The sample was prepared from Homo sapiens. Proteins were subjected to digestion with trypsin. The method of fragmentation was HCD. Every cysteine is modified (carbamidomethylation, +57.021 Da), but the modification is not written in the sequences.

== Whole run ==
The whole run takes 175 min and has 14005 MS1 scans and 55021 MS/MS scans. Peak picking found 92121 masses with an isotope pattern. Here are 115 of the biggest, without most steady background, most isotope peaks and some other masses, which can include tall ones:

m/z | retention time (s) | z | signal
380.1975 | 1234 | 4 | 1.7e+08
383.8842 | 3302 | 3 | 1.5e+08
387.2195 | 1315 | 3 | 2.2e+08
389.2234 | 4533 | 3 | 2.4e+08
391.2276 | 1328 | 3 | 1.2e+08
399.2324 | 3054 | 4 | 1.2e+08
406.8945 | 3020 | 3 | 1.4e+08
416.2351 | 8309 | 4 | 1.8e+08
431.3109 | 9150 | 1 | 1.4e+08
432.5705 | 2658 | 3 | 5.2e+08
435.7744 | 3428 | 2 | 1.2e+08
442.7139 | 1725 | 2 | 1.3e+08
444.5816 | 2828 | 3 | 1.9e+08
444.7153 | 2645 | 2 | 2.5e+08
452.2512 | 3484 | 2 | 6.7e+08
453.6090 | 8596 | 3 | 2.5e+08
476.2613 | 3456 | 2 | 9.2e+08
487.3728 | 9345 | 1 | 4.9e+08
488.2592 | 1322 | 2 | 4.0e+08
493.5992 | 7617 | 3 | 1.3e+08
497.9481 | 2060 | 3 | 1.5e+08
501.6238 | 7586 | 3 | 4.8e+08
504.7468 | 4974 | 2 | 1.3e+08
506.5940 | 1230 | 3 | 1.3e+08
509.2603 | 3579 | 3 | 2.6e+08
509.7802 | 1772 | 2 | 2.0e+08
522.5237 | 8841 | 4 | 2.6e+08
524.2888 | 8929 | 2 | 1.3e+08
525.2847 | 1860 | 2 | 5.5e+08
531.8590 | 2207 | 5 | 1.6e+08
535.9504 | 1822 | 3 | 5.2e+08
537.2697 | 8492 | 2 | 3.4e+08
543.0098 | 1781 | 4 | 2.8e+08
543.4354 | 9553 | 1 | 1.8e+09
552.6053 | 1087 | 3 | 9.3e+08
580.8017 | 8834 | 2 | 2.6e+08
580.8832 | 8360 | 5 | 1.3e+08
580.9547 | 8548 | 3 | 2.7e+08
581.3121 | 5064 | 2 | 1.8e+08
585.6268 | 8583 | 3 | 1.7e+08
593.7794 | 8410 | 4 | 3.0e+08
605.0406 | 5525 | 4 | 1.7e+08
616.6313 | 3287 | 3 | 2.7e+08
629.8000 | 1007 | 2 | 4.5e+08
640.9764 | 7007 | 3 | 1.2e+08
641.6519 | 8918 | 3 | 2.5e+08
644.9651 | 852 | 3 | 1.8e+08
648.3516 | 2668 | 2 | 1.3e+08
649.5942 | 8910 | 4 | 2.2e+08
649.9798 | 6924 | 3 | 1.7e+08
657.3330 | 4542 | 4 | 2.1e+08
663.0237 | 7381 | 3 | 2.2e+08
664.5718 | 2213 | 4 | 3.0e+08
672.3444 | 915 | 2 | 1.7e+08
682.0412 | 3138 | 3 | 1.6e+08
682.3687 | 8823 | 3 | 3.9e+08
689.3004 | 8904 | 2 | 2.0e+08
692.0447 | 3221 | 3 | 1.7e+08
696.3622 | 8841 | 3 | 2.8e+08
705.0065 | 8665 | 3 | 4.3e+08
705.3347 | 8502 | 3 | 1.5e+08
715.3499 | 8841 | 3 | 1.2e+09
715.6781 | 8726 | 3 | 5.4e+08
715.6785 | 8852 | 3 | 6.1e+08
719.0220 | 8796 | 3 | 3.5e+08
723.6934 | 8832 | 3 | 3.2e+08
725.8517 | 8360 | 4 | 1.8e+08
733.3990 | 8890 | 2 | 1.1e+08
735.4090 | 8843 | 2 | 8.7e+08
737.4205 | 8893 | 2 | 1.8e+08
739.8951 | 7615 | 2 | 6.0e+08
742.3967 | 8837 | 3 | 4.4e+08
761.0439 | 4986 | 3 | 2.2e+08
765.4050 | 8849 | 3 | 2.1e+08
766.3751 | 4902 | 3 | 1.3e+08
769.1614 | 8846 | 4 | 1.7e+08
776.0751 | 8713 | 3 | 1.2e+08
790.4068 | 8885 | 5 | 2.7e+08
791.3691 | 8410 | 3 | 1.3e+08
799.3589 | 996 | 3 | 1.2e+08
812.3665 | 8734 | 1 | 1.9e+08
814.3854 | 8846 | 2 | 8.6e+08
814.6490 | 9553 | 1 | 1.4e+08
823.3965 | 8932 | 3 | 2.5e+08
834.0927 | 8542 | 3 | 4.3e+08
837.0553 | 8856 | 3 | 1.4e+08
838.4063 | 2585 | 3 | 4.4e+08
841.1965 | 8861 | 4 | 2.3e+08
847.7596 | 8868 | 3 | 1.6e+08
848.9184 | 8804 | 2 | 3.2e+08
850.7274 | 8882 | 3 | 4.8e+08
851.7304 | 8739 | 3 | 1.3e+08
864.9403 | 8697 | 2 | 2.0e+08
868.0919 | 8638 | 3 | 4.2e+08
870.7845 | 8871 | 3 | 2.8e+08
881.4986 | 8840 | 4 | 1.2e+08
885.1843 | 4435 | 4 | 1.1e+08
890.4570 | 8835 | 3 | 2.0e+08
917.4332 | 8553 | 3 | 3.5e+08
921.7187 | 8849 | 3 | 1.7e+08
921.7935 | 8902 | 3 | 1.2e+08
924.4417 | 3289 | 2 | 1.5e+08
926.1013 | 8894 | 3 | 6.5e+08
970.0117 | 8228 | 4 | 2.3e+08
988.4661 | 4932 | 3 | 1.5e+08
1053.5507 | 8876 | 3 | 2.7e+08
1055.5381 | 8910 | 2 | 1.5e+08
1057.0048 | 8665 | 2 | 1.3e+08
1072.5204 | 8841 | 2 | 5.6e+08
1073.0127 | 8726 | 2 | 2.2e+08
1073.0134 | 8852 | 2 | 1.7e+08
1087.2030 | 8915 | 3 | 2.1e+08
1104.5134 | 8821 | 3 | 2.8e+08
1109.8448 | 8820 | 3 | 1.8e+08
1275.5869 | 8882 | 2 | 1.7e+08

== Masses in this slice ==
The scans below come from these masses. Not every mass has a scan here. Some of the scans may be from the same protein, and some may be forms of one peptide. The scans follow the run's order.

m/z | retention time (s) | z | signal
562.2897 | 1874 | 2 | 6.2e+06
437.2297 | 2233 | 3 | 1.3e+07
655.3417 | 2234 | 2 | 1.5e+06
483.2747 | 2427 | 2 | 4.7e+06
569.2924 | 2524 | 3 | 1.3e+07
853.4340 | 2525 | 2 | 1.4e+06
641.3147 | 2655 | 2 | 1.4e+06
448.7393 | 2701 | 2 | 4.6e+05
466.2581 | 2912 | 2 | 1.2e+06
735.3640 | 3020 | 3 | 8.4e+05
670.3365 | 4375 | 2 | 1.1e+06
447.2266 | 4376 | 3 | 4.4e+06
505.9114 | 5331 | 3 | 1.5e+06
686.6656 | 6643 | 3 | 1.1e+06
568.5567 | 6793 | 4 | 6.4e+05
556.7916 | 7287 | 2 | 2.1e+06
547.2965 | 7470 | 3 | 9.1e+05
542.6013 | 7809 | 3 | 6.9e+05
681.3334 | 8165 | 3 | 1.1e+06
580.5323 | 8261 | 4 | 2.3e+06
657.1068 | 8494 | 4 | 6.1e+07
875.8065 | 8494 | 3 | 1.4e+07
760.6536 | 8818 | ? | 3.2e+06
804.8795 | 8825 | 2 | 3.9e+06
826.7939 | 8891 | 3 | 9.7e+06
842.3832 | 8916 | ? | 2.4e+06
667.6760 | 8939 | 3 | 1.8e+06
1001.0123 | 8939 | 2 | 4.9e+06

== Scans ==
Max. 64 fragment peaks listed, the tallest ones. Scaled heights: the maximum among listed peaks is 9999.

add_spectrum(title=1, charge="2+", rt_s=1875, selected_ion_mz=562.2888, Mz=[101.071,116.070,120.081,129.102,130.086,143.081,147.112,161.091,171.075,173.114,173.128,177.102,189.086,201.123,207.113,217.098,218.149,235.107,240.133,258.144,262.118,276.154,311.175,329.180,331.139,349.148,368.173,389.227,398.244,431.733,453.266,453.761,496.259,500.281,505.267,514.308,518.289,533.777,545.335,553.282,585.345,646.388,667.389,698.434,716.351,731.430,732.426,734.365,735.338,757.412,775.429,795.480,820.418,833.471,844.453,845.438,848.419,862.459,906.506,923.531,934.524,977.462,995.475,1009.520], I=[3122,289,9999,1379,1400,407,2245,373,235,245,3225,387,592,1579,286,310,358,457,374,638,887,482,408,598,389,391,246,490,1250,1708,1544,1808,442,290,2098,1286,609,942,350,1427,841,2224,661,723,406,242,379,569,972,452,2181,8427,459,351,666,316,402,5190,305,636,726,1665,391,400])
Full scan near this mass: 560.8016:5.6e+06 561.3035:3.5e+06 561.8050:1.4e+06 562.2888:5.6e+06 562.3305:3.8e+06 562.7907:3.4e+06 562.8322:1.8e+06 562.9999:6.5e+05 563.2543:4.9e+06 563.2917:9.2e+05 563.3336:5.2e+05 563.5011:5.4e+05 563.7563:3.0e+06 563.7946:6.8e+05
Matched peaks:
120.08 imm. F
129.10 y1-H2O
130.09 y1-NH3
147.11 y1
207.11 int FS-CO
217.10 int FS-H2O
235.11 int FS
258.14 y2-H2O
262.12 b3
276.15 y2
331.14 b4-H2O
349.15 b4
368.17 b7++
431.73 y7++
496.26 y8-H2O++
500.28 int ETRI
505.27 y8++
533.78 y9++
545.34 y4
553.28 precursor-H2O++
646.39 y5
735.34 b7
757.41 y6-H2O
775.43 y6
844.45 y7-H2O
845.44 y7-NH3
848.42 b8
862.46 y7
977.46 b9
1009.52 y8
Proposed peptide: GGFSETRIEK
Probability: 0.99
Source protein: Band 4.1-like protein 1 (EPB41L1, Q9H4G0)

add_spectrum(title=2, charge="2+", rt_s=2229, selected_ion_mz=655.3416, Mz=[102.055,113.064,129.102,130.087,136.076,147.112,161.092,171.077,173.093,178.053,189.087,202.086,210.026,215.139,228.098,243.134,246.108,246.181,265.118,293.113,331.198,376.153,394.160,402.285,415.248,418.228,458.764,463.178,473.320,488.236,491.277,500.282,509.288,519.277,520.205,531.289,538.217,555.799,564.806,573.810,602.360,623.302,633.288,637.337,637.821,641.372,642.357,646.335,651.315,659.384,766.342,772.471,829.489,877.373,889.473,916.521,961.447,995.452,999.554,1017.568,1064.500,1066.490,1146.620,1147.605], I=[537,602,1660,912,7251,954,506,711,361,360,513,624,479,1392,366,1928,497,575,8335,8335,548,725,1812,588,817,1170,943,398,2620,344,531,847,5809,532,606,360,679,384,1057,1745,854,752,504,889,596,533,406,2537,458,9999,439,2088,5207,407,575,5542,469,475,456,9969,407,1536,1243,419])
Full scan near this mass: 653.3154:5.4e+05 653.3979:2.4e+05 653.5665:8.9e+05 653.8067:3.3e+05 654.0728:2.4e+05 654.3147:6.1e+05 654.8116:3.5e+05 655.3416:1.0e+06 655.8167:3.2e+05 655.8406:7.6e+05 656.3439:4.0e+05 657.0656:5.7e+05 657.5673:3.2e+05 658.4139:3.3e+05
Matched peaks:
102.06 imm. E
129.10 y1-H2O
130.09 y1-NH3
136.08 imm. Y
147.11 y1
161.09 int TS-CO
171.08 int TS-H2O
189.09 int TS
228.10 int TSG-H2O
246.11 int TSG
246.18 y2
265.12 a2
293.11 b2
376.15 b3-H2O
394.16 b3
402.29 y3
415.25 y8++
458.76 y9++
463.18 b4-H2O
473.32 y4
500.28 y10-H2O++
509.29 y10++
520.21 b5-H2O
538.22 b5
564.81 y11-H2O++
573.81 y11++
602.36 y5
633.29 b6-H2O
641.37 y6-H2O
642.36 y6-NH3
646.34 precursor-H2O++
659.38 y6
772.47 y7
829.49 y8
916.52 y9
999.55 y10-H2O
1017.57 y10
1064.50 b10
1146.62 y11
Proposed peptide: YETSGIGEARVK
Probability: 0.99
Source protein: Syntaxin-binding protein 1 (STXBP1, P61764)

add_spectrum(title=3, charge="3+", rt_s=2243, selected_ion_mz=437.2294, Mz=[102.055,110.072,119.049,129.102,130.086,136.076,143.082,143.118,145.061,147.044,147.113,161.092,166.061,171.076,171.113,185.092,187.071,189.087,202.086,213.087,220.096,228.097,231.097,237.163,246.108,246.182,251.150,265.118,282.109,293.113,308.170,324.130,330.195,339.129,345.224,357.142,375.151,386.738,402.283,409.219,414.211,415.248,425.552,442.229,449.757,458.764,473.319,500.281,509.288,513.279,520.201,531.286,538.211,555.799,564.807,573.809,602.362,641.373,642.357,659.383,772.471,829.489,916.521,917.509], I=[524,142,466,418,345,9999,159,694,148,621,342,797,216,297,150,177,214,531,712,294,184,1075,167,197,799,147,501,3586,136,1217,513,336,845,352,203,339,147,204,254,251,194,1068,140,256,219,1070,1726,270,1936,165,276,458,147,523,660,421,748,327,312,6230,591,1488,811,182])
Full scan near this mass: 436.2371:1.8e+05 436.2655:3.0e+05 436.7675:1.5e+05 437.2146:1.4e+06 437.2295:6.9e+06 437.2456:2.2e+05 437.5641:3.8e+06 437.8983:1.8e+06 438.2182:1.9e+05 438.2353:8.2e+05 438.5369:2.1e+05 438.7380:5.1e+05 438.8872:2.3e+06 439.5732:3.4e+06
Same neutral mass as scan 2, at another charge and at about the same time. Recurring here: scan 2's y6, y7, y8, y8++, y9, y9++, y10++ and y11++.
Matched peaks:
102.06 imm. E
129.10 y1-H2O
130.09 y1-NH3
136.08 imm. Y
143.12 int GI-CO
145.06 int SG
147.11 y1
161.09 int TS-CO
171.08 int TS-H2O
171.11 int GI
187.07 int GE
189.09 int TS
213.09 int ET-H2O
228.10 int TSG-H2O
231.10 int ET
237.16 y4++
246.11 int TSG
246.18 y2
265.12 a2
293.11 b2
330.20 y6++
375.15 int ETSG
386.74 y7++
402.28 y3
414.21 int GEAR
415.25 y8++
449.76 y9-H2O++
458.76 y9++
473.32 y4
500.28 y10-H2O++
509.29 y10++
520.20 b5-H2O
538.21 b5
564.81 y11-H2O++
573.81 y11++
602.36 y5
641.37 y6-H2O
642.36 y6-NH3
659.38 y6
772.47 y7
829.49 y8
916.52 y9
Proposed peptide: YETSGIGEARVK
Probability: 0.99
Source protein: Syntaxin-binding protein 1 (STXBP1, P61764)

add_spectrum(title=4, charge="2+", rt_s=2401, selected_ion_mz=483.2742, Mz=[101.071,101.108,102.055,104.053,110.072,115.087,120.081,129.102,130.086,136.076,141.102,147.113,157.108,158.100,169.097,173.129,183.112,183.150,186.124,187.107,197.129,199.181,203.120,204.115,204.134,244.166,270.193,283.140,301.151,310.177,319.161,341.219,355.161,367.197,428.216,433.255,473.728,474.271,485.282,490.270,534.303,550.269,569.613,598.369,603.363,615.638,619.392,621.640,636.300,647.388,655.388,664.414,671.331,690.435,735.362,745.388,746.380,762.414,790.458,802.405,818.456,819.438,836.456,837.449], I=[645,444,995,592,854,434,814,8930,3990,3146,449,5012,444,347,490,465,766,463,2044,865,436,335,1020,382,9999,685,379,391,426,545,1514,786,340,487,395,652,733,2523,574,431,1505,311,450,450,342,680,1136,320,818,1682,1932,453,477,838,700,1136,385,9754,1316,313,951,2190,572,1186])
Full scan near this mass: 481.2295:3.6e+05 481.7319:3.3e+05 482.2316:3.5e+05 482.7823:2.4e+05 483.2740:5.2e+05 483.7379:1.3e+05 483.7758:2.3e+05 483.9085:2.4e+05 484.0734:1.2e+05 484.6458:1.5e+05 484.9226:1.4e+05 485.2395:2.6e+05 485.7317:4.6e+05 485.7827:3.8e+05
Matched peaks:
101.11 imm. K
129.10 y1-H2O
130.09 y1-NH3
136.08 imm. Y
147.11 y1
186.12 y2-H2O
187.11 y2-NH3
204.13 y2
270.19 b2
301.15 y3-H2O
319.16 y3
433.26 b3
474.27 precursor-H2O++
534.30 b4
619.39 a5
647.39 b5
745.39 b6-NH3
762.41 b6
802.41 b7-NH3
819.44 b7
Proposed peptide: RLYTLDGK
Probability: 0.99
Source protein: Serine/threonine-protein kinase DCLK1 (DCLK1, O15075)

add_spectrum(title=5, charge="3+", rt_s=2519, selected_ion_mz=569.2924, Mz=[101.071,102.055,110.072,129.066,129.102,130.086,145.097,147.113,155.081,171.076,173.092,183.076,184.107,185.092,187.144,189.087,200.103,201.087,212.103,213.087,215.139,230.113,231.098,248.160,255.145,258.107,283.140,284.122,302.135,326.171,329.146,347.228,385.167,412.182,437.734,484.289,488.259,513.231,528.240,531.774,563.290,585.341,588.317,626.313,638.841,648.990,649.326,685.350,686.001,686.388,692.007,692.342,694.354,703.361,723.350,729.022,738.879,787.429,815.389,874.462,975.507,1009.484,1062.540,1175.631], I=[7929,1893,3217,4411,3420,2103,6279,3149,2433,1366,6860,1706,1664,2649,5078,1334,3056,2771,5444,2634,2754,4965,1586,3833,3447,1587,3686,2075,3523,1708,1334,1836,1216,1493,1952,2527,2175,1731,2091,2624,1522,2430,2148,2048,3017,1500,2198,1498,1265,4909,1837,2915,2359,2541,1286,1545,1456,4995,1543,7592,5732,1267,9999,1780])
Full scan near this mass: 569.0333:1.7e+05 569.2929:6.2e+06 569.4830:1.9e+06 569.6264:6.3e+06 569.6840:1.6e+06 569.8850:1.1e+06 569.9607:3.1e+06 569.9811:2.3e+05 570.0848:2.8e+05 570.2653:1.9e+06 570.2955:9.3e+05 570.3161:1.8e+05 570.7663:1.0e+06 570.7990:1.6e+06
Matched peaks:
101.07 a2
102.06 imm. E
110.07 imm. H
129.07 b2
129.10 y1-H2O
130.09 y1-NH3
145.10 int AT-CO
147.11 y1
155.08 int AT-H2O
171.08 int ST-H2O
173.09 int AT
183.08 int AE-H2O
187.14 int TL-CO
189.09 int ST
201.09 int AE
212.10 b3-H2O
213.09 int ET-H2O
215.14 int TL
230.11 b3
231.10 int ET
248.16 y2
283.14 b4-H2O
284.12 int TAE-H2O
302.14 int TAE
347.23 y3
412.18 b5-H2O
437.73 y8++
484.29 y4
488.26 y9++
513.23 b6-H2O
531.77 y10++
563.29 precursor-H2O+++
588.32 y11++
626.31 b7-H2O
638.84 y12++
686.39 y6
694.35 y13-H2O++
703.36 y13++
738.88 y14++
787.43 y7
874.46 y8
975.51 y9
1062.54 y10
1175.63 y11
Proposed peptide: GATAETLSTSTTTHVTK
Probability: 0.99
Source protein: Band 4.1-like protein 1 (EPB41L1, Q9H4G0)

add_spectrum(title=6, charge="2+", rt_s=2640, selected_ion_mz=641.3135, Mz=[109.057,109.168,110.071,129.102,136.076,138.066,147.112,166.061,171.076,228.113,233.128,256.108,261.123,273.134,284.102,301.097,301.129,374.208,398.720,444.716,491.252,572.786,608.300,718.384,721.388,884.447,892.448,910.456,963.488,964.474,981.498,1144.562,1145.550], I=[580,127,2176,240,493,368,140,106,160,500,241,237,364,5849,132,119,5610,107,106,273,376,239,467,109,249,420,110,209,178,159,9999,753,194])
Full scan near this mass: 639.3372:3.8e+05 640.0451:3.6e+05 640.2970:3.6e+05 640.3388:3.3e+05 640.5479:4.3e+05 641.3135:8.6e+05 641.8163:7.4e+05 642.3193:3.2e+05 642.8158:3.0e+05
Matched peaks:
110.07 imm. H
136.08 imm. Y
233.13 int YP-CO
261.12 int YP
273.13 a2
301.13 b2
374.21 int PYI
491.25 y9++
572.79 y10++
608.30 y6
718.38 int PYISTR
721.39 y7
884.45 y8
963.49 y9-H2O
964.47 y9-NH3
981.50 y9
1144.56 y10
Proposed peptide: HYPYISTRSSA
Probability: 0.99
Source protein: Syntaxin-binding protein 1 (STXBP1, P61764)

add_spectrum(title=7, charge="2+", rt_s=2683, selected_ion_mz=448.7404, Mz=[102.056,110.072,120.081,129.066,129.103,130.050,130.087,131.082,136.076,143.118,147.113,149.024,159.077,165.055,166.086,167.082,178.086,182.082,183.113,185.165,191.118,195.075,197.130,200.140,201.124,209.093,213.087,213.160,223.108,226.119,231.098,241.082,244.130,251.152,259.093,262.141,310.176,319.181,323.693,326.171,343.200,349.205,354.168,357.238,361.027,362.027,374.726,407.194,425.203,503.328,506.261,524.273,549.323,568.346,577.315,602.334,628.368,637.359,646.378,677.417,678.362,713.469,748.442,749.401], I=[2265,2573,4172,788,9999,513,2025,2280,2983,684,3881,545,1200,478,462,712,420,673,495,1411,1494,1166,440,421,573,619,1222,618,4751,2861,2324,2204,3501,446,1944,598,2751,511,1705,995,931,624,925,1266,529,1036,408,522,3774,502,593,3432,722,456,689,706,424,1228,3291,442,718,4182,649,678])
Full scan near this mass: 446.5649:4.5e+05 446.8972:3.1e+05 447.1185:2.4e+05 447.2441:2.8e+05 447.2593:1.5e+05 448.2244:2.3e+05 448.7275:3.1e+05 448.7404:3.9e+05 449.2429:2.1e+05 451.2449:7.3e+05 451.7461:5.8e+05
Matched peaks:
129.10 y1-H2O
130.09 y1-NH3
136.08 imm. Y
147.11 y1
223.11 a2
323.69 y6++
349.21 y3
549.32 y5
628.37 y6-H2O
646.38 y6
Proposed peptide: SYPSLTTK
Probability: 0.70
Lower-ranked matches: something else - 0.30
Source protein: 116 kDa U5 small nuclear ribonucleoprotein component (EFTUD2, Q15029), if the peptide is right

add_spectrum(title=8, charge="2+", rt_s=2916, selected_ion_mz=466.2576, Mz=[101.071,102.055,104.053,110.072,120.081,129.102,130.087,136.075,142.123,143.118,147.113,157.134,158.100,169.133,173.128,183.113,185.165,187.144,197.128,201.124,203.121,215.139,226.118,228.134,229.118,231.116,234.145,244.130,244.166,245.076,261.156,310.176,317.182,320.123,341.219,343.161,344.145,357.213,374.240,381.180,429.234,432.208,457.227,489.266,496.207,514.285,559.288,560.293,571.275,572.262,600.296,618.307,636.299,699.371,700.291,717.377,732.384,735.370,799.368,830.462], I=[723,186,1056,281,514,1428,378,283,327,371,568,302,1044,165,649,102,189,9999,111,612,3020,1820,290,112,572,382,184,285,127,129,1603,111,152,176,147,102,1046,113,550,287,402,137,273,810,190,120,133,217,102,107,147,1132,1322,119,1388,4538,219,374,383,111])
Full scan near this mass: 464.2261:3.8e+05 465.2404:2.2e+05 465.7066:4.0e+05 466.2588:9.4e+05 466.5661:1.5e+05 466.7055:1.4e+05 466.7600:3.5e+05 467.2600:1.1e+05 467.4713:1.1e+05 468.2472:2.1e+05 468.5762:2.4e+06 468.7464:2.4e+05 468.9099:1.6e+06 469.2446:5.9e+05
Matched peaks:
102.06 imm. E
129.10 y1-H2O
130.09 y1-NH3
147.11 y1
187.14 a2
197.13 b2-H2O
201.12 int VE-CO
215.14 b2
228.13 int IN
229.12 int VE
244.13 y2-NH3
245.08 int ED
261.16 y2
343.16 int DIN
344.15 int VED
357.21 y3-NH3
374.24 y3
457.23 int IVED
489.27 y4
600.30 y5-H2O
618.31 y5
699.37 y6-H2O
717.38 y6
830.46 y7
Proposed peptide: TIVEDINK
Probability: 0.99
Source protein: Syntaxin-binding protein 1 (STXBP1, P61764) (or a close relative)

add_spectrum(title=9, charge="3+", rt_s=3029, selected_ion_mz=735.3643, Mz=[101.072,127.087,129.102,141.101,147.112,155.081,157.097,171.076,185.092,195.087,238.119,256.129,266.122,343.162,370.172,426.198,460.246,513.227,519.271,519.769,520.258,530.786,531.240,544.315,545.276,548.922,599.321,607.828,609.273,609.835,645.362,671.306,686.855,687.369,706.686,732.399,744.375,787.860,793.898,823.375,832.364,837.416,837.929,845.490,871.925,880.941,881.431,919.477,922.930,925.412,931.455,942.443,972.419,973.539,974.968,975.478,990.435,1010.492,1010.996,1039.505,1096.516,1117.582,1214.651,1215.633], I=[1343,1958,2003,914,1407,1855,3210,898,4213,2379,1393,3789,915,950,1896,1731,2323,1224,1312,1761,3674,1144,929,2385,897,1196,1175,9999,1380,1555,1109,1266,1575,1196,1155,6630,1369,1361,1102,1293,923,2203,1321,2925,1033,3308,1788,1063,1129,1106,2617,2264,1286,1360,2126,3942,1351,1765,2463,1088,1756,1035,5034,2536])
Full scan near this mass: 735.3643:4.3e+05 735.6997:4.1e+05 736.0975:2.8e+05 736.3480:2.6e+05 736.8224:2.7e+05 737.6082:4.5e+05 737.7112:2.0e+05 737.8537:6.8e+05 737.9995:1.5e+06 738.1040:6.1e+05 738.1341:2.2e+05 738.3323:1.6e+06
Matched peaks:
101.07 imm. Q
127.09 int PG-CO
129.10 y1-H2O
147.11 y1
155.08 int PG
157.10 a2
185.09 b2
238.12 b3-H2O
256.13 b3
343.16 b4
370.17 int PGSQ
426.20 b5-H2O
513.23 b6-H2O
530.79 y10++
531.24 b6
544.32 y5
599.32 y12-NH3++
607.83 y12++
645.36 y6
686.86 y14++
732.40 y7
744.38 y15++
793.90 y16++
832.36 b9
837.42 y17++
845.49 y8
871.93 y18-H2O++
880.94 y18++
931.46 y19++
972.42 b11-H2O
973.54 y9
974.97 y20++
975.48 y20++ 13C
990.44 b11
1010.49 y21++
1011.00 y21++ 13C
1117.58 y11
1214.65 y12
Proposed peptide: SPASTSSVN(deam)GTPGSQLSTPRSGK
Probability: 0.99
Source protein: Serine/threonine-protein kinase DCLK1 (DCLK1, O15075)

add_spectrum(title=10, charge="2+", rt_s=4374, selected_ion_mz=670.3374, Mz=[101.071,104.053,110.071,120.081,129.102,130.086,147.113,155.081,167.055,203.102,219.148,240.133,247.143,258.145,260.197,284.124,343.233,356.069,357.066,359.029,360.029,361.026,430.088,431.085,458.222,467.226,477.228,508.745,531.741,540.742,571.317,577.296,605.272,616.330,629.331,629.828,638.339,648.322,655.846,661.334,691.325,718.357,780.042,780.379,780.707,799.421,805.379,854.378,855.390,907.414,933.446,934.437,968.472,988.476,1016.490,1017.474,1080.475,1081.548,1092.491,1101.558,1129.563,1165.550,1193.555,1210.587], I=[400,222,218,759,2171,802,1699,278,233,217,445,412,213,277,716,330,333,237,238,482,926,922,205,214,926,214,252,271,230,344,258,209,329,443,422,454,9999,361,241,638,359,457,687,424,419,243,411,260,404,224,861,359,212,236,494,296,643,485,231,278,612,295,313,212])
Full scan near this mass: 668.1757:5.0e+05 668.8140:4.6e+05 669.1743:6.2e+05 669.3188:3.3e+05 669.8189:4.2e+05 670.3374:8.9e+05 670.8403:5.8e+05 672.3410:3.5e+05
Matched peaks:
101.07 imm. Q
104.05 imm. M
129.10 y1-H2O
130.09 y1-NH3
147.11 y1
203.10 b2
260.20 y2
343.23 y3-CH4SO
458.22 b8-H2O++
467.23 b8++
531.74 b9-H2O++
540.74 b9++
605.27 b5
638.34 precursor-CH4SO++
661.33 precursor-H2O++
718.36 b6
805.38 b7
933.45 b8
1080.48 b9
1129.56 b10-CH4SO
1193.56 b10
Proposed peptide: TTMRDLSQM(ox)LK
Probability: 0.99
Source protein: Syntaxin-binding protein 1 (STXBP1, P61764)

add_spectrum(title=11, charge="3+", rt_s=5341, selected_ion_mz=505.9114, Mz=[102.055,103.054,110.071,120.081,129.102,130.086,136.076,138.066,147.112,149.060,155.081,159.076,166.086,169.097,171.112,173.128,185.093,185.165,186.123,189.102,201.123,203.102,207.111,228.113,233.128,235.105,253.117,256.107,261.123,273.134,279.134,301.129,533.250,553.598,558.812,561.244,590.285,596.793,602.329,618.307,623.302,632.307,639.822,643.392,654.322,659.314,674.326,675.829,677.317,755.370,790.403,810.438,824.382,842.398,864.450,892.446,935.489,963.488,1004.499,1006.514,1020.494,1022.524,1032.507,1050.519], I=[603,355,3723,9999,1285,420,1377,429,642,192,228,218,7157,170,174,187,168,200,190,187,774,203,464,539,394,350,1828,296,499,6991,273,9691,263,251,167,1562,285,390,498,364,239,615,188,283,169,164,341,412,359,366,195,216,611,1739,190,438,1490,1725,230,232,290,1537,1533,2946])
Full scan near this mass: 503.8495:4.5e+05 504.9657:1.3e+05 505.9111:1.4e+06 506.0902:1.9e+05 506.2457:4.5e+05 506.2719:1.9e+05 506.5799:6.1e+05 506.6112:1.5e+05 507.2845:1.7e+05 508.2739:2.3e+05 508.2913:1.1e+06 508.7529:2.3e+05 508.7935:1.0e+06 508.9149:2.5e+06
Matched peaks:
110.07 imm. H
120.08 imm. F
136.08 imm. Y
159.08 int SA
166.09 y1
173.13 int IS-CO
201.12 int IS
233.13 int YP-CO
235.11 y2-H2O
253.12 y2
261.12 int YP
273.13 a2
301.13 b2
533.25 a4
561.24 b4
596.79 b10++
623.30 b11-H2O++
632.31 b11++
654.32 y6
674.33 b5
675.83 b12++
755.37 y7
824.38 y8-H2O
842.40 y8
Proposed peptide: HYPYISTRSSASF
Probability: 0.99
Source protein: Syntaxin-binding protein 1 (STXBP1, P61764)

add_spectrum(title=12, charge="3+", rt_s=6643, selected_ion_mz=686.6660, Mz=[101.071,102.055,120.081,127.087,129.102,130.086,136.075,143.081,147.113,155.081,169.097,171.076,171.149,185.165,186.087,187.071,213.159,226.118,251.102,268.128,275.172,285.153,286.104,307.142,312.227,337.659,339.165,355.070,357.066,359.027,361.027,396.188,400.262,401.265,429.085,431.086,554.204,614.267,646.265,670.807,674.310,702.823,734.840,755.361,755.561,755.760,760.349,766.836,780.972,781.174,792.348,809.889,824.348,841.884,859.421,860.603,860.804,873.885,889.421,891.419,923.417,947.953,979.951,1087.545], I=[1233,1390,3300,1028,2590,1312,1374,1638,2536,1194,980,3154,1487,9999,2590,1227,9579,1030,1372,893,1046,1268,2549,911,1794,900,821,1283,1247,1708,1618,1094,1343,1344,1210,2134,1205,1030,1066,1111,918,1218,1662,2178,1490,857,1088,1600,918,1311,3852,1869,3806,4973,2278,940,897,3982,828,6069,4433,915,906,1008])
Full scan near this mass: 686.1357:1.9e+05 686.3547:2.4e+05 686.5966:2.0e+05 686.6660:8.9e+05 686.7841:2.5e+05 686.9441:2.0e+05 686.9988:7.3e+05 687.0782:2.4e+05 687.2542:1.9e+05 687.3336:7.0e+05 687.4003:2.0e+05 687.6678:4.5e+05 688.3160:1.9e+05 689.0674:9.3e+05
Matched peaks:
101.07 imm. Q
129.10 y1-H2O
130.09 y1-NH3
147.11 y1
185.17 a2
213.16 b2
307.14 y2
312.23 b3
554.20 y4
614.27 y10-CH4SO++
646.27 y10++
734.84 y12-CH4SO++
766.84 y12++
792.35 y13-CH4SO++
824.35 y13++
841.88 y14-CH4SO++
873.89 y14++
891.42 y15-CH4SO++
923.42 y15++
947.95 y16-CH4SO++
979.95 y16++
Proposed peptide: VLVVDQLSM(ox)RM(ox)LSSCCK
Probability: 0.99
Source protein: Syntaxin-binding protein 1 (STXBP1, P61764)

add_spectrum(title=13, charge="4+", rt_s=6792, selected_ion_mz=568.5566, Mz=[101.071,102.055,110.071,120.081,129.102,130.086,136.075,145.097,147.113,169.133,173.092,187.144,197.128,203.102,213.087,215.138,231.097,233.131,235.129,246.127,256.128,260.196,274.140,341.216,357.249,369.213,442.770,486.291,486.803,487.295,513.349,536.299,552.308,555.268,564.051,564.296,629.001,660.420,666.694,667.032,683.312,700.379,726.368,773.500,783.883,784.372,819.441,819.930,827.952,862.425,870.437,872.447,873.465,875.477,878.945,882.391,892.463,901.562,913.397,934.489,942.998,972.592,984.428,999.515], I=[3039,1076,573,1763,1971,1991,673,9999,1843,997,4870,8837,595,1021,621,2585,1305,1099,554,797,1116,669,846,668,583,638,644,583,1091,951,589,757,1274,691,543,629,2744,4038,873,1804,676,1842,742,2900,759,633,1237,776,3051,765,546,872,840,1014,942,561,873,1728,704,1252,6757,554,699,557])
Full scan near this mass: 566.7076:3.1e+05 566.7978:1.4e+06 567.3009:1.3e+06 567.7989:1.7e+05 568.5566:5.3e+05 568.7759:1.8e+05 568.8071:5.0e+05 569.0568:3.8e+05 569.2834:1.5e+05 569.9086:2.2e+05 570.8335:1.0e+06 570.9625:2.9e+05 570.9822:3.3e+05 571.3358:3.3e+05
Matched peaks:
101.07 imm. Q
102.06 imm. E
120.08 imm. F
129.10 y1-H2O
130.09 y1-NH3
145.10 a2
147.11 y1
173.09 b2
187.14 int TI-CO
197.13 int TI-H2O
203.10 int TE-CO
213.09 int TE-H2O
215.14 int TI
231.10 int TE
256.13 b3-H2O
260.20 y2
274.14 b3
357.25 y3
369.21 b4-H2O
442.77 y7-NH3++
486.80 y8++
513.35 y4
552.31 y14+++
564.05 precursor-H2O++++
564.30 precursor-NH3++++
629.00 y16+++
660.42 y5
666.69 y17+++
667.03 y17+++ 13C
683.31 int PRGNEE
700.38 y18+++
773.50 y6
819.44 y14-NH3++
827.95 y14++
901.56 y7
934.49 y16-NH3++
943.00 y16++
972.59 y8
Proposed peptide: TATITEPRGNEEAQIFRPLK
Probability: 0.99
Source protein: 116 kDa U5 small nuclear ribonucleoprotein component (EFTUD2, Q15029)

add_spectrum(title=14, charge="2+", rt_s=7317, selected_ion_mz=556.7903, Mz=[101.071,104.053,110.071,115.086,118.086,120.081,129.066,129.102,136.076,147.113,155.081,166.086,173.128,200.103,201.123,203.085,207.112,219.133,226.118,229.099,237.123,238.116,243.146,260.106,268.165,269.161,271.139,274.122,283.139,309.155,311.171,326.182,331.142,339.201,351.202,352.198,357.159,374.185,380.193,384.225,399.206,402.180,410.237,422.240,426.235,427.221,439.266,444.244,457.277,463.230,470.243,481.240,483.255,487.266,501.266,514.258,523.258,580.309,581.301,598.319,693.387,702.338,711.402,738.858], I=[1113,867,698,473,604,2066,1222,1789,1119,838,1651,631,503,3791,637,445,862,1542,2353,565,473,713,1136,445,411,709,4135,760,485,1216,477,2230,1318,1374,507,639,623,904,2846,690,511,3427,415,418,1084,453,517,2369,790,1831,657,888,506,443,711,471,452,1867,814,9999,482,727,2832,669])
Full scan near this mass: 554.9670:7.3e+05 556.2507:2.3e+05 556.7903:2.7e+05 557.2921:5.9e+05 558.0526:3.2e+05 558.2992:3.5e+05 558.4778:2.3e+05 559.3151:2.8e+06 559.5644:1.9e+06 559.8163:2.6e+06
Matched peaks:
101.07 a2
104.05 imm. M
118.09 y1
129.07 b2
155.08 int PG
200.10 b3
201.12 y2-H2O
203.09 int AM
219.13 y2
226.12 int PQ
243.15 a4
268.17 int IPG
271.14 b4
274.12 int AAM
283.14 int GPQ
374.19 a5
380.19 int PGPQ
399.21 int MIPG
402.18 b5
426.24 y4-H2O
427.22 y4-NH3
444.24 y4
481.24 int PGPQT
483.26 y5-H2O
501.27 y5
580.31 y6-H2O
598.32 y6
693.39 y7-H2O
711.40 y7
Proposed peptide: GAAAMIPGPQTV
Probability: 0.99
Source protein: Band 4.1-like protein 1 (EPB41L1, Q9H4G0)

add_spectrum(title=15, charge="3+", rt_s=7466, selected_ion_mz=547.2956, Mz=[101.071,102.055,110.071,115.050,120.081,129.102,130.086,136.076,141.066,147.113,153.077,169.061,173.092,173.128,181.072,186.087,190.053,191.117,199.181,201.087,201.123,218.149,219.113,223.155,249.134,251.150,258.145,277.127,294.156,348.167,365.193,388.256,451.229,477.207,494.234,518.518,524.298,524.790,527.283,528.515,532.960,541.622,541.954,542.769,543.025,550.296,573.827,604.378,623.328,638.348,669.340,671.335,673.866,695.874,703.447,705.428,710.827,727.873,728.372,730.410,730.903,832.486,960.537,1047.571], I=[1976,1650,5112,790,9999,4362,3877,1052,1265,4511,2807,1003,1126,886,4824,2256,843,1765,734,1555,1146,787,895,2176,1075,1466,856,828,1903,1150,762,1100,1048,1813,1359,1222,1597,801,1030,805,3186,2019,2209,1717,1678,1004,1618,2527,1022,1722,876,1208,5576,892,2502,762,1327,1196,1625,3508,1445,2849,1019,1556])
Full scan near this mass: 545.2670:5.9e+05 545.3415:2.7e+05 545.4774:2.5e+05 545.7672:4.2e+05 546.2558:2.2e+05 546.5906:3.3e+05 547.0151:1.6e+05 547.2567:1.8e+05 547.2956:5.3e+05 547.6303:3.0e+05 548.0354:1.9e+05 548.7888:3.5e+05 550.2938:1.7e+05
Matched peaks:
101.07 imm. Q
102.06 imm. E
110.07 imm. H
129.10 y1-H2O
130.09 y1-NH3
147.11 y1
153.08 a1
173.09 int AE-CO
173.13 int VT-CO
181.07 b1
201.09 int AE
201.12 int VT
294.16 b2
365.19 b3
494.23 b4
524.30 y9++
541.62 precursor-NH3+++
541.95 precursor-NH3+++ 13C
573.83 y10++
604.38 y5
638.35 y11++
673.87 y12++
703.45 y6
730.41 y13++
832.49 y7
960.54 y8
1047.57 y9
Proposed peptide: (carb)-HIAEVSQEVTRSLK
Probability: 0.90
Source protein: Syntaxin-binding protein 1 (STXBP1, P61764)

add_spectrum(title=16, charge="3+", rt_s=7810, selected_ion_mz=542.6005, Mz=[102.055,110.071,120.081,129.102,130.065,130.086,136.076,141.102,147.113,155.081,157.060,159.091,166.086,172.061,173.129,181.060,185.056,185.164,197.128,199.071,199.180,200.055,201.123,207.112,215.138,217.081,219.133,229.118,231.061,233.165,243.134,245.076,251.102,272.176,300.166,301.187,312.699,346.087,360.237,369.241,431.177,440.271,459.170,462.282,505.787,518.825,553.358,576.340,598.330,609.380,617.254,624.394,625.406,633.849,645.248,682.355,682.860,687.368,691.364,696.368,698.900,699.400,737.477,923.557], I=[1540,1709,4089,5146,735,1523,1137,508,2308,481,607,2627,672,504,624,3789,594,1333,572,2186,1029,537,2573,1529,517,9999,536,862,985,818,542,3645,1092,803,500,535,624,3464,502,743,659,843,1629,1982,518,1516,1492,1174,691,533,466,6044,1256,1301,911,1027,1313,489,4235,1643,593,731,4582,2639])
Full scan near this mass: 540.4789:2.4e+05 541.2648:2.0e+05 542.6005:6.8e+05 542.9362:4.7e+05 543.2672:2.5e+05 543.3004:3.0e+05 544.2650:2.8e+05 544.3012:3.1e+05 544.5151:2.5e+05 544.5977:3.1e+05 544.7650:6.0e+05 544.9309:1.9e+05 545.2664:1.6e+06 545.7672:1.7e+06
Matched peaks:
102.06 imm. E
110.07 imm. H
129.10 y1-H2O
130.09 y1-NH3
147.11 y1
159.09 imm. W
201.12 int DL-CO
217.08 a2
229.12 int DL
231.06 int DD
245.08 b2
312.70 y5++
346.09 int DDD
369.24 y6++
440.27 y3
459.17 int DDDL
462.28 y7++
518.83 y8++
553.36 y4
576.34 y9++
624.39 y5
633.85 y10++
682.36 y11-H2O++
682.86 y11-H2O++ 13C
691.36 y11++
737.48 y6
923.56 y7
Proposed peptide: DEDDDLWIALRHK
Probability: 0.99
Source protein: Syntaxin-binding protein 1 (STXBP1, P61764)

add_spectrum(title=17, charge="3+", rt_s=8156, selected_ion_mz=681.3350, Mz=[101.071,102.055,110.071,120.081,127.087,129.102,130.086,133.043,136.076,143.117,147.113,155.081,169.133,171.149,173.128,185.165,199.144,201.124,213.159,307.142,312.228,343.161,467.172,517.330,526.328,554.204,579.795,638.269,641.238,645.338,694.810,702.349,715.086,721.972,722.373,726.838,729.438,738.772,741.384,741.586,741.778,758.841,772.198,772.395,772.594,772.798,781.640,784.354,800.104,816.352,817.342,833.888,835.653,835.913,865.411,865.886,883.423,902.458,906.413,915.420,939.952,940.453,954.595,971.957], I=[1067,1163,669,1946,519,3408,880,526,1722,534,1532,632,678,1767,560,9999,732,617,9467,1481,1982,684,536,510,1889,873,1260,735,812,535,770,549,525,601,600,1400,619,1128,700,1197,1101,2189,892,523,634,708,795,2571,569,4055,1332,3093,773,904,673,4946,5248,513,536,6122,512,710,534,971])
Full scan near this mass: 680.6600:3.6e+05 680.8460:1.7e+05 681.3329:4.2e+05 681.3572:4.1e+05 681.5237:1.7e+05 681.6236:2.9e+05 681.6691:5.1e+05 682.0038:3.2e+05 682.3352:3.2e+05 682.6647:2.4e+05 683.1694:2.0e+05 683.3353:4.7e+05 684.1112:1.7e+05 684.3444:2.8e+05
Relative to scan 12, the neutral mass is about 15.99 Da lighter. The peaks in common include that scan's b2, b3, y1, y2 and y4. Shifted by that mass, divided by the ion's charge: that scan's y10++ to 638.27, y12++ to 758.84, y13++ to 816.35, y14++ to 865.89, y15++ to 915.42.
Matched peaks:
101.07 imm. Q
129.10 y1-H2O
130.09 y1-NH3
133.04 imm. C(cam)
147.11 y1
171.15 int VV-CO
173.13 int LS-CO
185.17 a2
199.14 int VV
201.12 int LS
213.16 b2
307.14 y2
312.23 b3
343.16 int VDQ
467.17 y3
526.33 b5
554.20 y4
638.27 y10++
641.24 y5
694.81 y11++
726.84 y12-CH4SO++
758.84 y12++
784.35 y13-CH4SO++
816.35 y13++
833.89 y14-CH4SO++
865.89 y14++
883.42 y15-CH4SO++
906.41 y15-H2O++
915.42 y15++
971.96 y16++
Proposed peptide: VLVVDQLSM(ox)RMLSSCCK
Probability: 0.60
Lower-ranked matches: VLVVDQLSMRM(ox)LSSCCK - 0.40
Too few site-determining ions to place the modification firmly.
Source protein: Syntaxin-binding protein 1 (STXBP1, P61764)

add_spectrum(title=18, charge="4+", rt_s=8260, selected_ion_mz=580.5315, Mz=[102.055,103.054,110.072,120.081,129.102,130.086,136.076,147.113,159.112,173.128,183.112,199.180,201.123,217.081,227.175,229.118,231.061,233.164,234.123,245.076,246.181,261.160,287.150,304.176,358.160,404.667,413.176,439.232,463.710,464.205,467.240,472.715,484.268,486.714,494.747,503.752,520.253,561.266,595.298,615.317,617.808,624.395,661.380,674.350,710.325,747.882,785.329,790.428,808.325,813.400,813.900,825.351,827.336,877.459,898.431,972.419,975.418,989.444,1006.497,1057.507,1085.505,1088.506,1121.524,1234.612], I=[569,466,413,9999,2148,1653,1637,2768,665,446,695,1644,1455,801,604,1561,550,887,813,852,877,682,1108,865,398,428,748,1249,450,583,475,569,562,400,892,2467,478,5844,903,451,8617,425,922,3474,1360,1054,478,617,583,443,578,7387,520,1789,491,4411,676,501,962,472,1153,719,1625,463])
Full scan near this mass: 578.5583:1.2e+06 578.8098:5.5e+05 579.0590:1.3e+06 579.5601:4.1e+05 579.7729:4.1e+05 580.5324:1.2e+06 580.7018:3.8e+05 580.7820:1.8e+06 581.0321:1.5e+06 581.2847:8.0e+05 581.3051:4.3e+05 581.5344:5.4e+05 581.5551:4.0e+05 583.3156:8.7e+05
Matched peaks:
102.06 imm. E
120.08 imm. F
129.10 y1-H2O
130.09 y1-NH3
136.08 imm. Y
147.11 y1
173.13 y3++
199.18 int LL-CO
201.12 int LD-CO
217.08 int ES
227.18 int LL
229.12 int LD
231.06 int DD
233.16 int FL-CO
234.12 b3++
245.08 int DE
246.18 y2
261.16 int FL
287.15 b2-NH3
304.18 b2
358.16 int LDE
404.67 b6-NH3++
413.18 b6++
439.23 y7++
467.24 b3
486.71 b7++
494.75 y8-H2O++
503.75 y8++
561.27 y9++
595.30 b4
617.81 y10++
661.38 y5
674.35 y11++
710.33 b5
747.88 y12++
790.43 y6
808.33 b6-NH3
825.35 b6
877.46 y7
972.42 b7
1006.50 y8
1057.51 a8
1085.51 b8
1121.52 y9
1234.61 y10
Proposed peptide: FRYQDDFLLDESECRVVK
Probability: 0.99
Source protein: Serine/threonine-protein kinase DCLK1 (DCLK1, O15075)

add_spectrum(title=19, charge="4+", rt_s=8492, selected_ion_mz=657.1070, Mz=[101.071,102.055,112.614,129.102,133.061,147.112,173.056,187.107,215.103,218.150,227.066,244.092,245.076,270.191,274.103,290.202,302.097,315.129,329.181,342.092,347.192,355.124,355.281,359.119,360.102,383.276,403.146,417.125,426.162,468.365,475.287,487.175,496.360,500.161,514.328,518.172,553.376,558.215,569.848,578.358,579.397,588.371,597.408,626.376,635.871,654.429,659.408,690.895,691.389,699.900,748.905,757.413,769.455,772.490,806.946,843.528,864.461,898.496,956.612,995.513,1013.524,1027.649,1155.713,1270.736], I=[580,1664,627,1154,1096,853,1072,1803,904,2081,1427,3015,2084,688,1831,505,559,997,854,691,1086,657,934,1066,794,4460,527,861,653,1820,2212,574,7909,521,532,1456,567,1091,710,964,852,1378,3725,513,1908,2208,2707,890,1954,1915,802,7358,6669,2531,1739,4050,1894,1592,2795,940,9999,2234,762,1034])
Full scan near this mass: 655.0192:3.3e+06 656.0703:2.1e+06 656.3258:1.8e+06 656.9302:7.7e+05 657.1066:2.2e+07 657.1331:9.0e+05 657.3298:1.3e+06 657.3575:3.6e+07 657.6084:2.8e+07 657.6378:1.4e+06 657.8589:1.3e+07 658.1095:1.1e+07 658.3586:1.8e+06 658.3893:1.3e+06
Matched peaks:
101.07 imm. Q
102.06 imm. E
129.10 y1-H2O
147.11 y1
173.06 int GD
187.11 int DV-CO
215.10 int DV
218.15 y2
227.07 int DE-H2O
244.09 int DQ
245.08 int DE
270.19 b2
274.10 int TGD
290.20 b5-H2O++
302.10 int GDE
315.13 int DQA
329.18 y3-H2O
342.09 int DED-H2O
347.19 y3
355.28 a3
359.12 int DQD
360.10 int DED
383.28 b3
403.15 int TGDE
417.13 int GDED
468.37 a4
475.29 y4
487.18 int DQDQ
496.36 b4
514.33 y10++
569.85 y11-NH3++
578.36 y11++
579.40 b5-H2O
588.37 y5
597.41 b5
635.87 y12++
654.43 b6
659.41 y6
690.90 y13-H2O++
691.39 y13-NH3++
699.90 y13++
748.91 y14-NH3++
757.41 y14++
769.46 b7
772.49 y7
806.95 y15++
843.53 y8
864.46 y16++
898.50 b8
956.61 y9
995.51 b9-H2O
1013.52 b9
1027.65 y10
1155.71 y11
1270.74 y12
Proposed peptide: RIIITGDEDVDQDQALALAIKEAK
Probability: 0.99
Source protein: Band 4.1-like protein 1 (EPB41L1, Q9H4G0)

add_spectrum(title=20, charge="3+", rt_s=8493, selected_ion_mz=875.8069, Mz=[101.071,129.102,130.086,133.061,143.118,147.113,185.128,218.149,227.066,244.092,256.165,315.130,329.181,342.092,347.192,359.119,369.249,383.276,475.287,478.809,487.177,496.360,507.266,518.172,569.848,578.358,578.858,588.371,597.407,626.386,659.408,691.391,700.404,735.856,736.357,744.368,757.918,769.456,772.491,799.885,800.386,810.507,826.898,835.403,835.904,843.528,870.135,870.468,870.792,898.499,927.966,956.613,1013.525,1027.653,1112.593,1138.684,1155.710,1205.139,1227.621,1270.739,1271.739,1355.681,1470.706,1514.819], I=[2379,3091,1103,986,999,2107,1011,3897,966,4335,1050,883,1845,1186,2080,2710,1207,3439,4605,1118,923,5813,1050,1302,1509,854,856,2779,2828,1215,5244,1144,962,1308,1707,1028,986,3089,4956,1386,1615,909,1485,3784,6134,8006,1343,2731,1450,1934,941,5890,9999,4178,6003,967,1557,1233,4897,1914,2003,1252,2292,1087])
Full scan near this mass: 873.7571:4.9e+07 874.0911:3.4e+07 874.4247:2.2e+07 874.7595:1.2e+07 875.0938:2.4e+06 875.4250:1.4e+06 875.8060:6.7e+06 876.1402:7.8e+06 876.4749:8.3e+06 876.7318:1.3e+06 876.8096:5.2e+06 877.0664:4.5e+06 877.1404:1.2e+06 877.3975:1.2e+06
The same neutral mass as scan 19, in a different charge state and at about the same time. Recurring here: scan 19's y6, y7, y8, y9, y10, y11, y11++ and y12.
Matched peaks:
101.07 imm. Q
129.10 y1-H2O
130.09 y1-NH3
147.11 y1
185.13 int AL
218.15 y2
244.09 int DQ
256.17 int ALA
315.13 int DQA
329.18 y3-H2O
347.19 y3
359.12 int DQD
369.25 int ALAL
383.28 b3
475.29 y4
478.81 y9++
487.18 int DQDQ
496.36 b4
507.27 b9++
569.85 y11-NH3++
578.36 y11++
578.86 y11++ 13C
588.37 y5
597.41 b5
659.41 y6
691.39 y13-NH3++
735.86 b13++
736.36 b13++ 13C
769.46 b7
772.49 y7
799.89 b14++
800.39 b14++ 13C
826.90 b15-NH3++
835.40 b15++
835.90 b15++ 13C
843.53 y8
870.14 precursor-NH3+++
870.47 precursor-NH3+++ 13C
898.50 b8
956.61 y9
1013.53 b9
1027.65 y10
1112.59 b10
1138.68 y11-NH3
1155.71 y11
1227.62 b11
1270.74 y12
1271.74 y12 13C
1355.68 b12
1470.71 b13
Proposed peptide: RIIITGDEDVDQDQALALAIKEAK
Probability: 0.99
Source protein: Band 4.1-like protein 1 (EPB41L1, Q9H4G0)

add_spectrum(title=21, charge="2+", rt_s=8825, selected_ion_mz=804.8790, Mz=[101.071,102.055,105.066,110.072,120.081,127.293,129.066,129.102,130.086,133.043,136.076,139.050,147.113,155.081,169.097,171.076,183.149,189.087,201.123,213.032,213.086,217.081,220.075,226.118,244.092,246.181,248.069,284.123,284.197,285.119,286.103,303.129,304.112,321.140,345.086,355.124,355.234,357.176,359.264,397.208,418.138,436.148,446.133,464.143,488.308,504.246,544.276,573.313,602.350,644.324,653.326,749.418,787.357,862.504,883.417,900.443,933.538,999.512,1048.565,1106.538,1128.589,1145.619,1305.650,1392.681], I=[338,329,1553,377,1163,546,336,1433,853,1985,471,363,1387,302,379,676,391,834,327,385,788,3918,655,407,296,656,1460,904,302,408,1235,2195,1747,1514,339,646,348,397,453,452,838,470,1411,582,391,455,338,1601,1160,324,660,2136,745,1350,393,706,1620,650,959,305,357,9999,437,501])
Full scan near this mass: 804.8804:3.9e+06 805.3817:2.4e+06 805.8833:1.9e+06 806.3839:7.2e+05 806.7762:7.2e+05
Matched peaks:
102.06 imm. E
120.08 imm. F
129.10 y1-H2O
130.09 y1-NH3
133.04 imm. C(cam)
147.11 y1
189.09 a2
213.09 int PD
217.08 b2
220.08 int SC-CO
244.09 int NE
246.18 y2
248.07 int SC
284.12 int PDA
286.10 b3-H2O
304.11 b3
357.18 int NEL
359.26 y3
397.21 int PDAL
436.15 a4
446.13 b4-H2O
464.14 b4
488.31 y4
504.25 int LFNE
544.28 int PDALF
573.31 y10++
602.35 y5
644.32 y11-H2O++
653.33 y11++
749.42 y6
862.50 y7
933.54 y8
1048.57 y9
1128.59 y10-NH3
1145.62 y10
1305.65 y11
1392.68 y12
Proposed peptide: TDSCPDALFNELVK
Probability: 0.99
Source protein: Syntaxin-binding protein 1 (STXBP1, P61764)

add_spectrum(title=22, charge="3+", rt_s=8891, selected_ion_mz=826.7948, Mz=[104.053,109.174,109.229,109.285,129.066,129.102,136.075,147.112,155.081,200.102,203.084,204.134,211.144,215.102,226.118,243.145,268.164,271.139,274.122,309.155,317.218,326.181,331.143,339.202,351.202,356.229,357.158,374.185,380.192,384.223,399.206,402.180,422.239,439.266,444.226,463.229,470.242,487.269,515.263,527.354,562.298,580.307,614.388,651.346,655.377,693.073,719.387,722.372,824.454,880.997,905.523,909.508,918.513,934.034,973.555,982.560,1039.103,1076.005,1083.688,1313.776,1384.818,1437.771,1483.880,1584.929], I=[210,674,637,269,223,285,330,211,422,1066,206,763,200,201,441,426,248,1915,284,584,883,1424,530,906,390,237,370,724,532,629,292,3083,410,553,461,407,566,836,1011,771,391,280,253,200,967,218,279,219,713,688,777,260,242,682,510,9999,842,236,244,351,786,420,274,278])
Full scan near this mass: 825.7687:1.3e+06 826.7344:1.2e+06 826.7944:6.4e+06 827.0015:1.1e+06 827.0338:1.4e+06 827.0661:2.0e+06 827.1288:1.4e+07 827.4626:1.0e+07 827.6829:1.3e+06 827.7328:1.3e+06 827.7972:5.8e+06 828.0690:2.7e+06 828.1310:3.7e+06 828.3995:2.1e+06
Against scan 14, this peptide measures about 1365.80 Da heavier. Recurring here: scan 14's b2, b3, b4 and b5. Shifted by that mass: that scan's y1 to 1483.88 (y14 here), y2 to 1584.93 (y15 here).
Matched peaks:
104.05 imm. M
129.07 b2
129.10 y1-H2O
147.11 y1
155.08 int PG
200.10 b3
203.08 int AM
204.13 y2
211.14 int IP
226.12 int PQ
243.15 a4
268.16 int IPG
271.14 b4
274.12 int AAM
317.22 y3
374.19 a5
380.19 int PGPQ
399.21 int MIPG
402.18 b5
487.27 a6
515.26 b6
527.35 y5
580.31 int PGPQTV
614.39 y6
905.52 y17++
934.03 y18++
973.56 y19-H2O++
982.56 y19++
1039.10 y20++
1083.69 y10
1313.78 y12
1384.82 y13
1483.88 y14
1584.93 y15
Proposed peptide: GAAAMIPGPQTVATEIRSLSPIIGK
Probability: 0.99
Source protein: Band 4.1-like protein 1 (EPB41L1, Q9H4G0)

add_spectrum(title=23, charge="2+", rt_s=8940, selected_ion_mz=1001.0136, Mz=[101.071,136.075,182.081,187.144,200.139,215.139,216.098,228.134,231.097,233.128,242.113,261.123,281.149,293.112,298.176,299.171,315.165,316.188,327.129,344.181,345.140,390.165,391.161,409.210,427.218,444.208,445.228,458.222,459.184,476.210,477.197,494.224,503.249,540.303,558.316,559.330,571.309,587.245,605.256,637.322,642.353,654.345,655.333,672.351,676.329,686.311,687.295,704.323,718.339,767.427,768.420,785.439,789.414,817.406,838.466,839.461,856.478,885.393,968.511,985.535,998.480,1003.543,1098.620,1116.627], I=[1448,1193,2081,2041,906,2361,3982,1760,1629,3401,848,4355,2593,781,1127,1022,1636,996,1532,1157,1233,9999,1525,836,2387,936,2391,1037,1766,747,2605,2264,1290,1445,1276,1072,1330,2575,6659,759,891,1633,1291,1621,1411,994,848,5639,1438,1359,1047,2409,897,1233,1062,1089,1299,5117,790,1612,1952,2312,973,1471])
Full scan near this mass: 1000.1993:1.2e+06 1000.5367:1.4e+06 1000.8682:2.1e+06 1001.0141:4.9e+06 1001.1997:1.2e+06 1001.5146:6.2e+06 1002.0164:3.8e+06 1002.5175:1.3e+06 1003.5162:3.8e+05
Matched peaks:
101.07 imm. Q
136.08 imm. Y
182.08 y1
187.14 a2
215.14 b2
281.15 y2
298.18 b3-H2O
299.17 int NIA
315.17 int SQV
316.19 b3
327.13 int ESQ-H2O
344.18 int LTE
345.14 int ESQ
390.17 int PYE
409.21 y3
427.22 b4-H2O
444.21 int ESQV
445.23 b4
458.22 int TEIN
477.20 int PYES
503.25 int LPYE
540.30 b5-H2O
558.32 b5
605.26 int PYESQ
654.35 b6-H2O
655.33 b6-NH3
672.35 b6
704.32 int PYESQV
767.43 b7-H2O
785.44 b7
838.47 b8-H2O
856.48 b8
885.39 y7
985.54 b9-H2O
998.48 y8
1003.54 b9
1098.62 b10-H2O
1116.63 b10
Proposed peptide: TLTEINIAFLPYESQVY
Probability: 0.99
Source protein: Syntaxin-binding protein 1 (STXBP1, P61764)

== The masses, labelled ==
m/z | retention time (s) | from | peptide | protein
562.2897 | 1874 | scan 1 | GGFSETRIEK | EPB41L1
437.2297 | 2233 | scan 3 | YETSGIGEARVK | STXBP1
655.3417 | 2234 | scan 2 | YETSGIGEARVK | STXBP1
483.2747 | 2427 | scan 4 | RLYTLDGK | DCLK1
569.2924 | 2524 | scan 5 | GATAETLSTSTTTHVTK | EPB41L1
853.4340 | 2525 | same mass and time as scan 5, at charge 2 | GATAETLSTSTTTHVTK | EPB41L1
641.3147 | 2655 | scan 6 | HYPYISTRSSA | STXBP1
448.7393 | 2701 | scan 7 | SYPSLTTK (uncertain) | EFTUD2, if the peptide is right
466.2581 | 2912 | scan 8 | TIVEDINK | STXBP1 (or a close relative)
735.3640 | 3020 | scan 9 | SPASTSSVN(deam)GTPGSQLSTPRSGK | DCLK1
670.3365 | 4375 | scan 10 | TTMRDLSQM(ox)LK | STXBP1
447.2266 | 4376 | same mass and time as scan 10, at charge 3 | TTMRDLSQM(ox)LK | STXBP1
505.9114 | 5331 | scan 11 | HYPYISTRSSASF | STXBP1
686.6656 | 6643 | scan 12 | VLVVDQLSM(ox)RM(ox)LSSCCK | STXBP1
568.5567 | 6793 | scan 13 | TATITEPRGNEEAQIFRPLK | EFTUD2
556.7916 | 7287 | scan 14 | GAAAMIPGPQTV | EPB41L1
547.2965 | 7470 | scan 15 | (carb)-HIAEVSQEVTRSLK | STXBP1
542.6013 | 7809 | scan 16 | DEDDDLWIALRHK | STXBP1
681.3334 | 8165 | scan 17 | VLVVDQLSM(ox)RMLSSCCK (site uncertain) | STXBP1
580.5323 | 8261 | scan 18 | FRYQDDFLLDESECRVVK | DCLK1
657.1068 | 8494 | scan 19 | RIIITGDEDVDQDQALALAIKEAK | EPB41L1
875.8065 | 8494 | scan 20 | RIIITGDEDVDQDQALALAIKEAK | EPB41L1
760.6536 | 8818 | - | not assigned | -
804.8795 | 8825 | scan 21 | TDSCPDALFNELVK | STXBP1
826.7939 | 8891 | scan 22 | GAAAMIPGPQTVATEIRSLSPIIGK | EPB41L1
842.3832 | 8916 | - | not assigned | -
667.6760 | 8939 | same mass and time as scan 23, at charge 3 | TLTEINIAFLPYESQVY | STXBP1
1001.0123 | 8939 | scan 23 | TLTEINIAFLPYESQVY | STXBP1

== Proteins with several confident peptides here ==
- Scans 1, 5, 14, 19, 20 and 22: 5 peptides of Band 4.1-like protein 1 (EPB41L1, Q9H4G0). These scans cover residues 765-789, 797-813 and 817-850 of its 881 residues.
- Scans 2, 3, 6, 8, 10, 11, 12, 15, 16, 17, 21 and 23: 10 peptides of Syntaxin-binding protein 1 (STXBP1, P61764). These scans cover residues 30-46, 56-63, 107-120, 129-145, 266-277, 282-308, 322-332 and 498-510 of its 594 residues. 1 of the peptides could also come from a close relative.
- Scans 4, 9 and 18: 3 peptides of Serine/threonine-protein kinase DCLK1 (DCLK1, O15075). These scans cover residues 233-240, 263-280 and 307-329 of its 740 residues.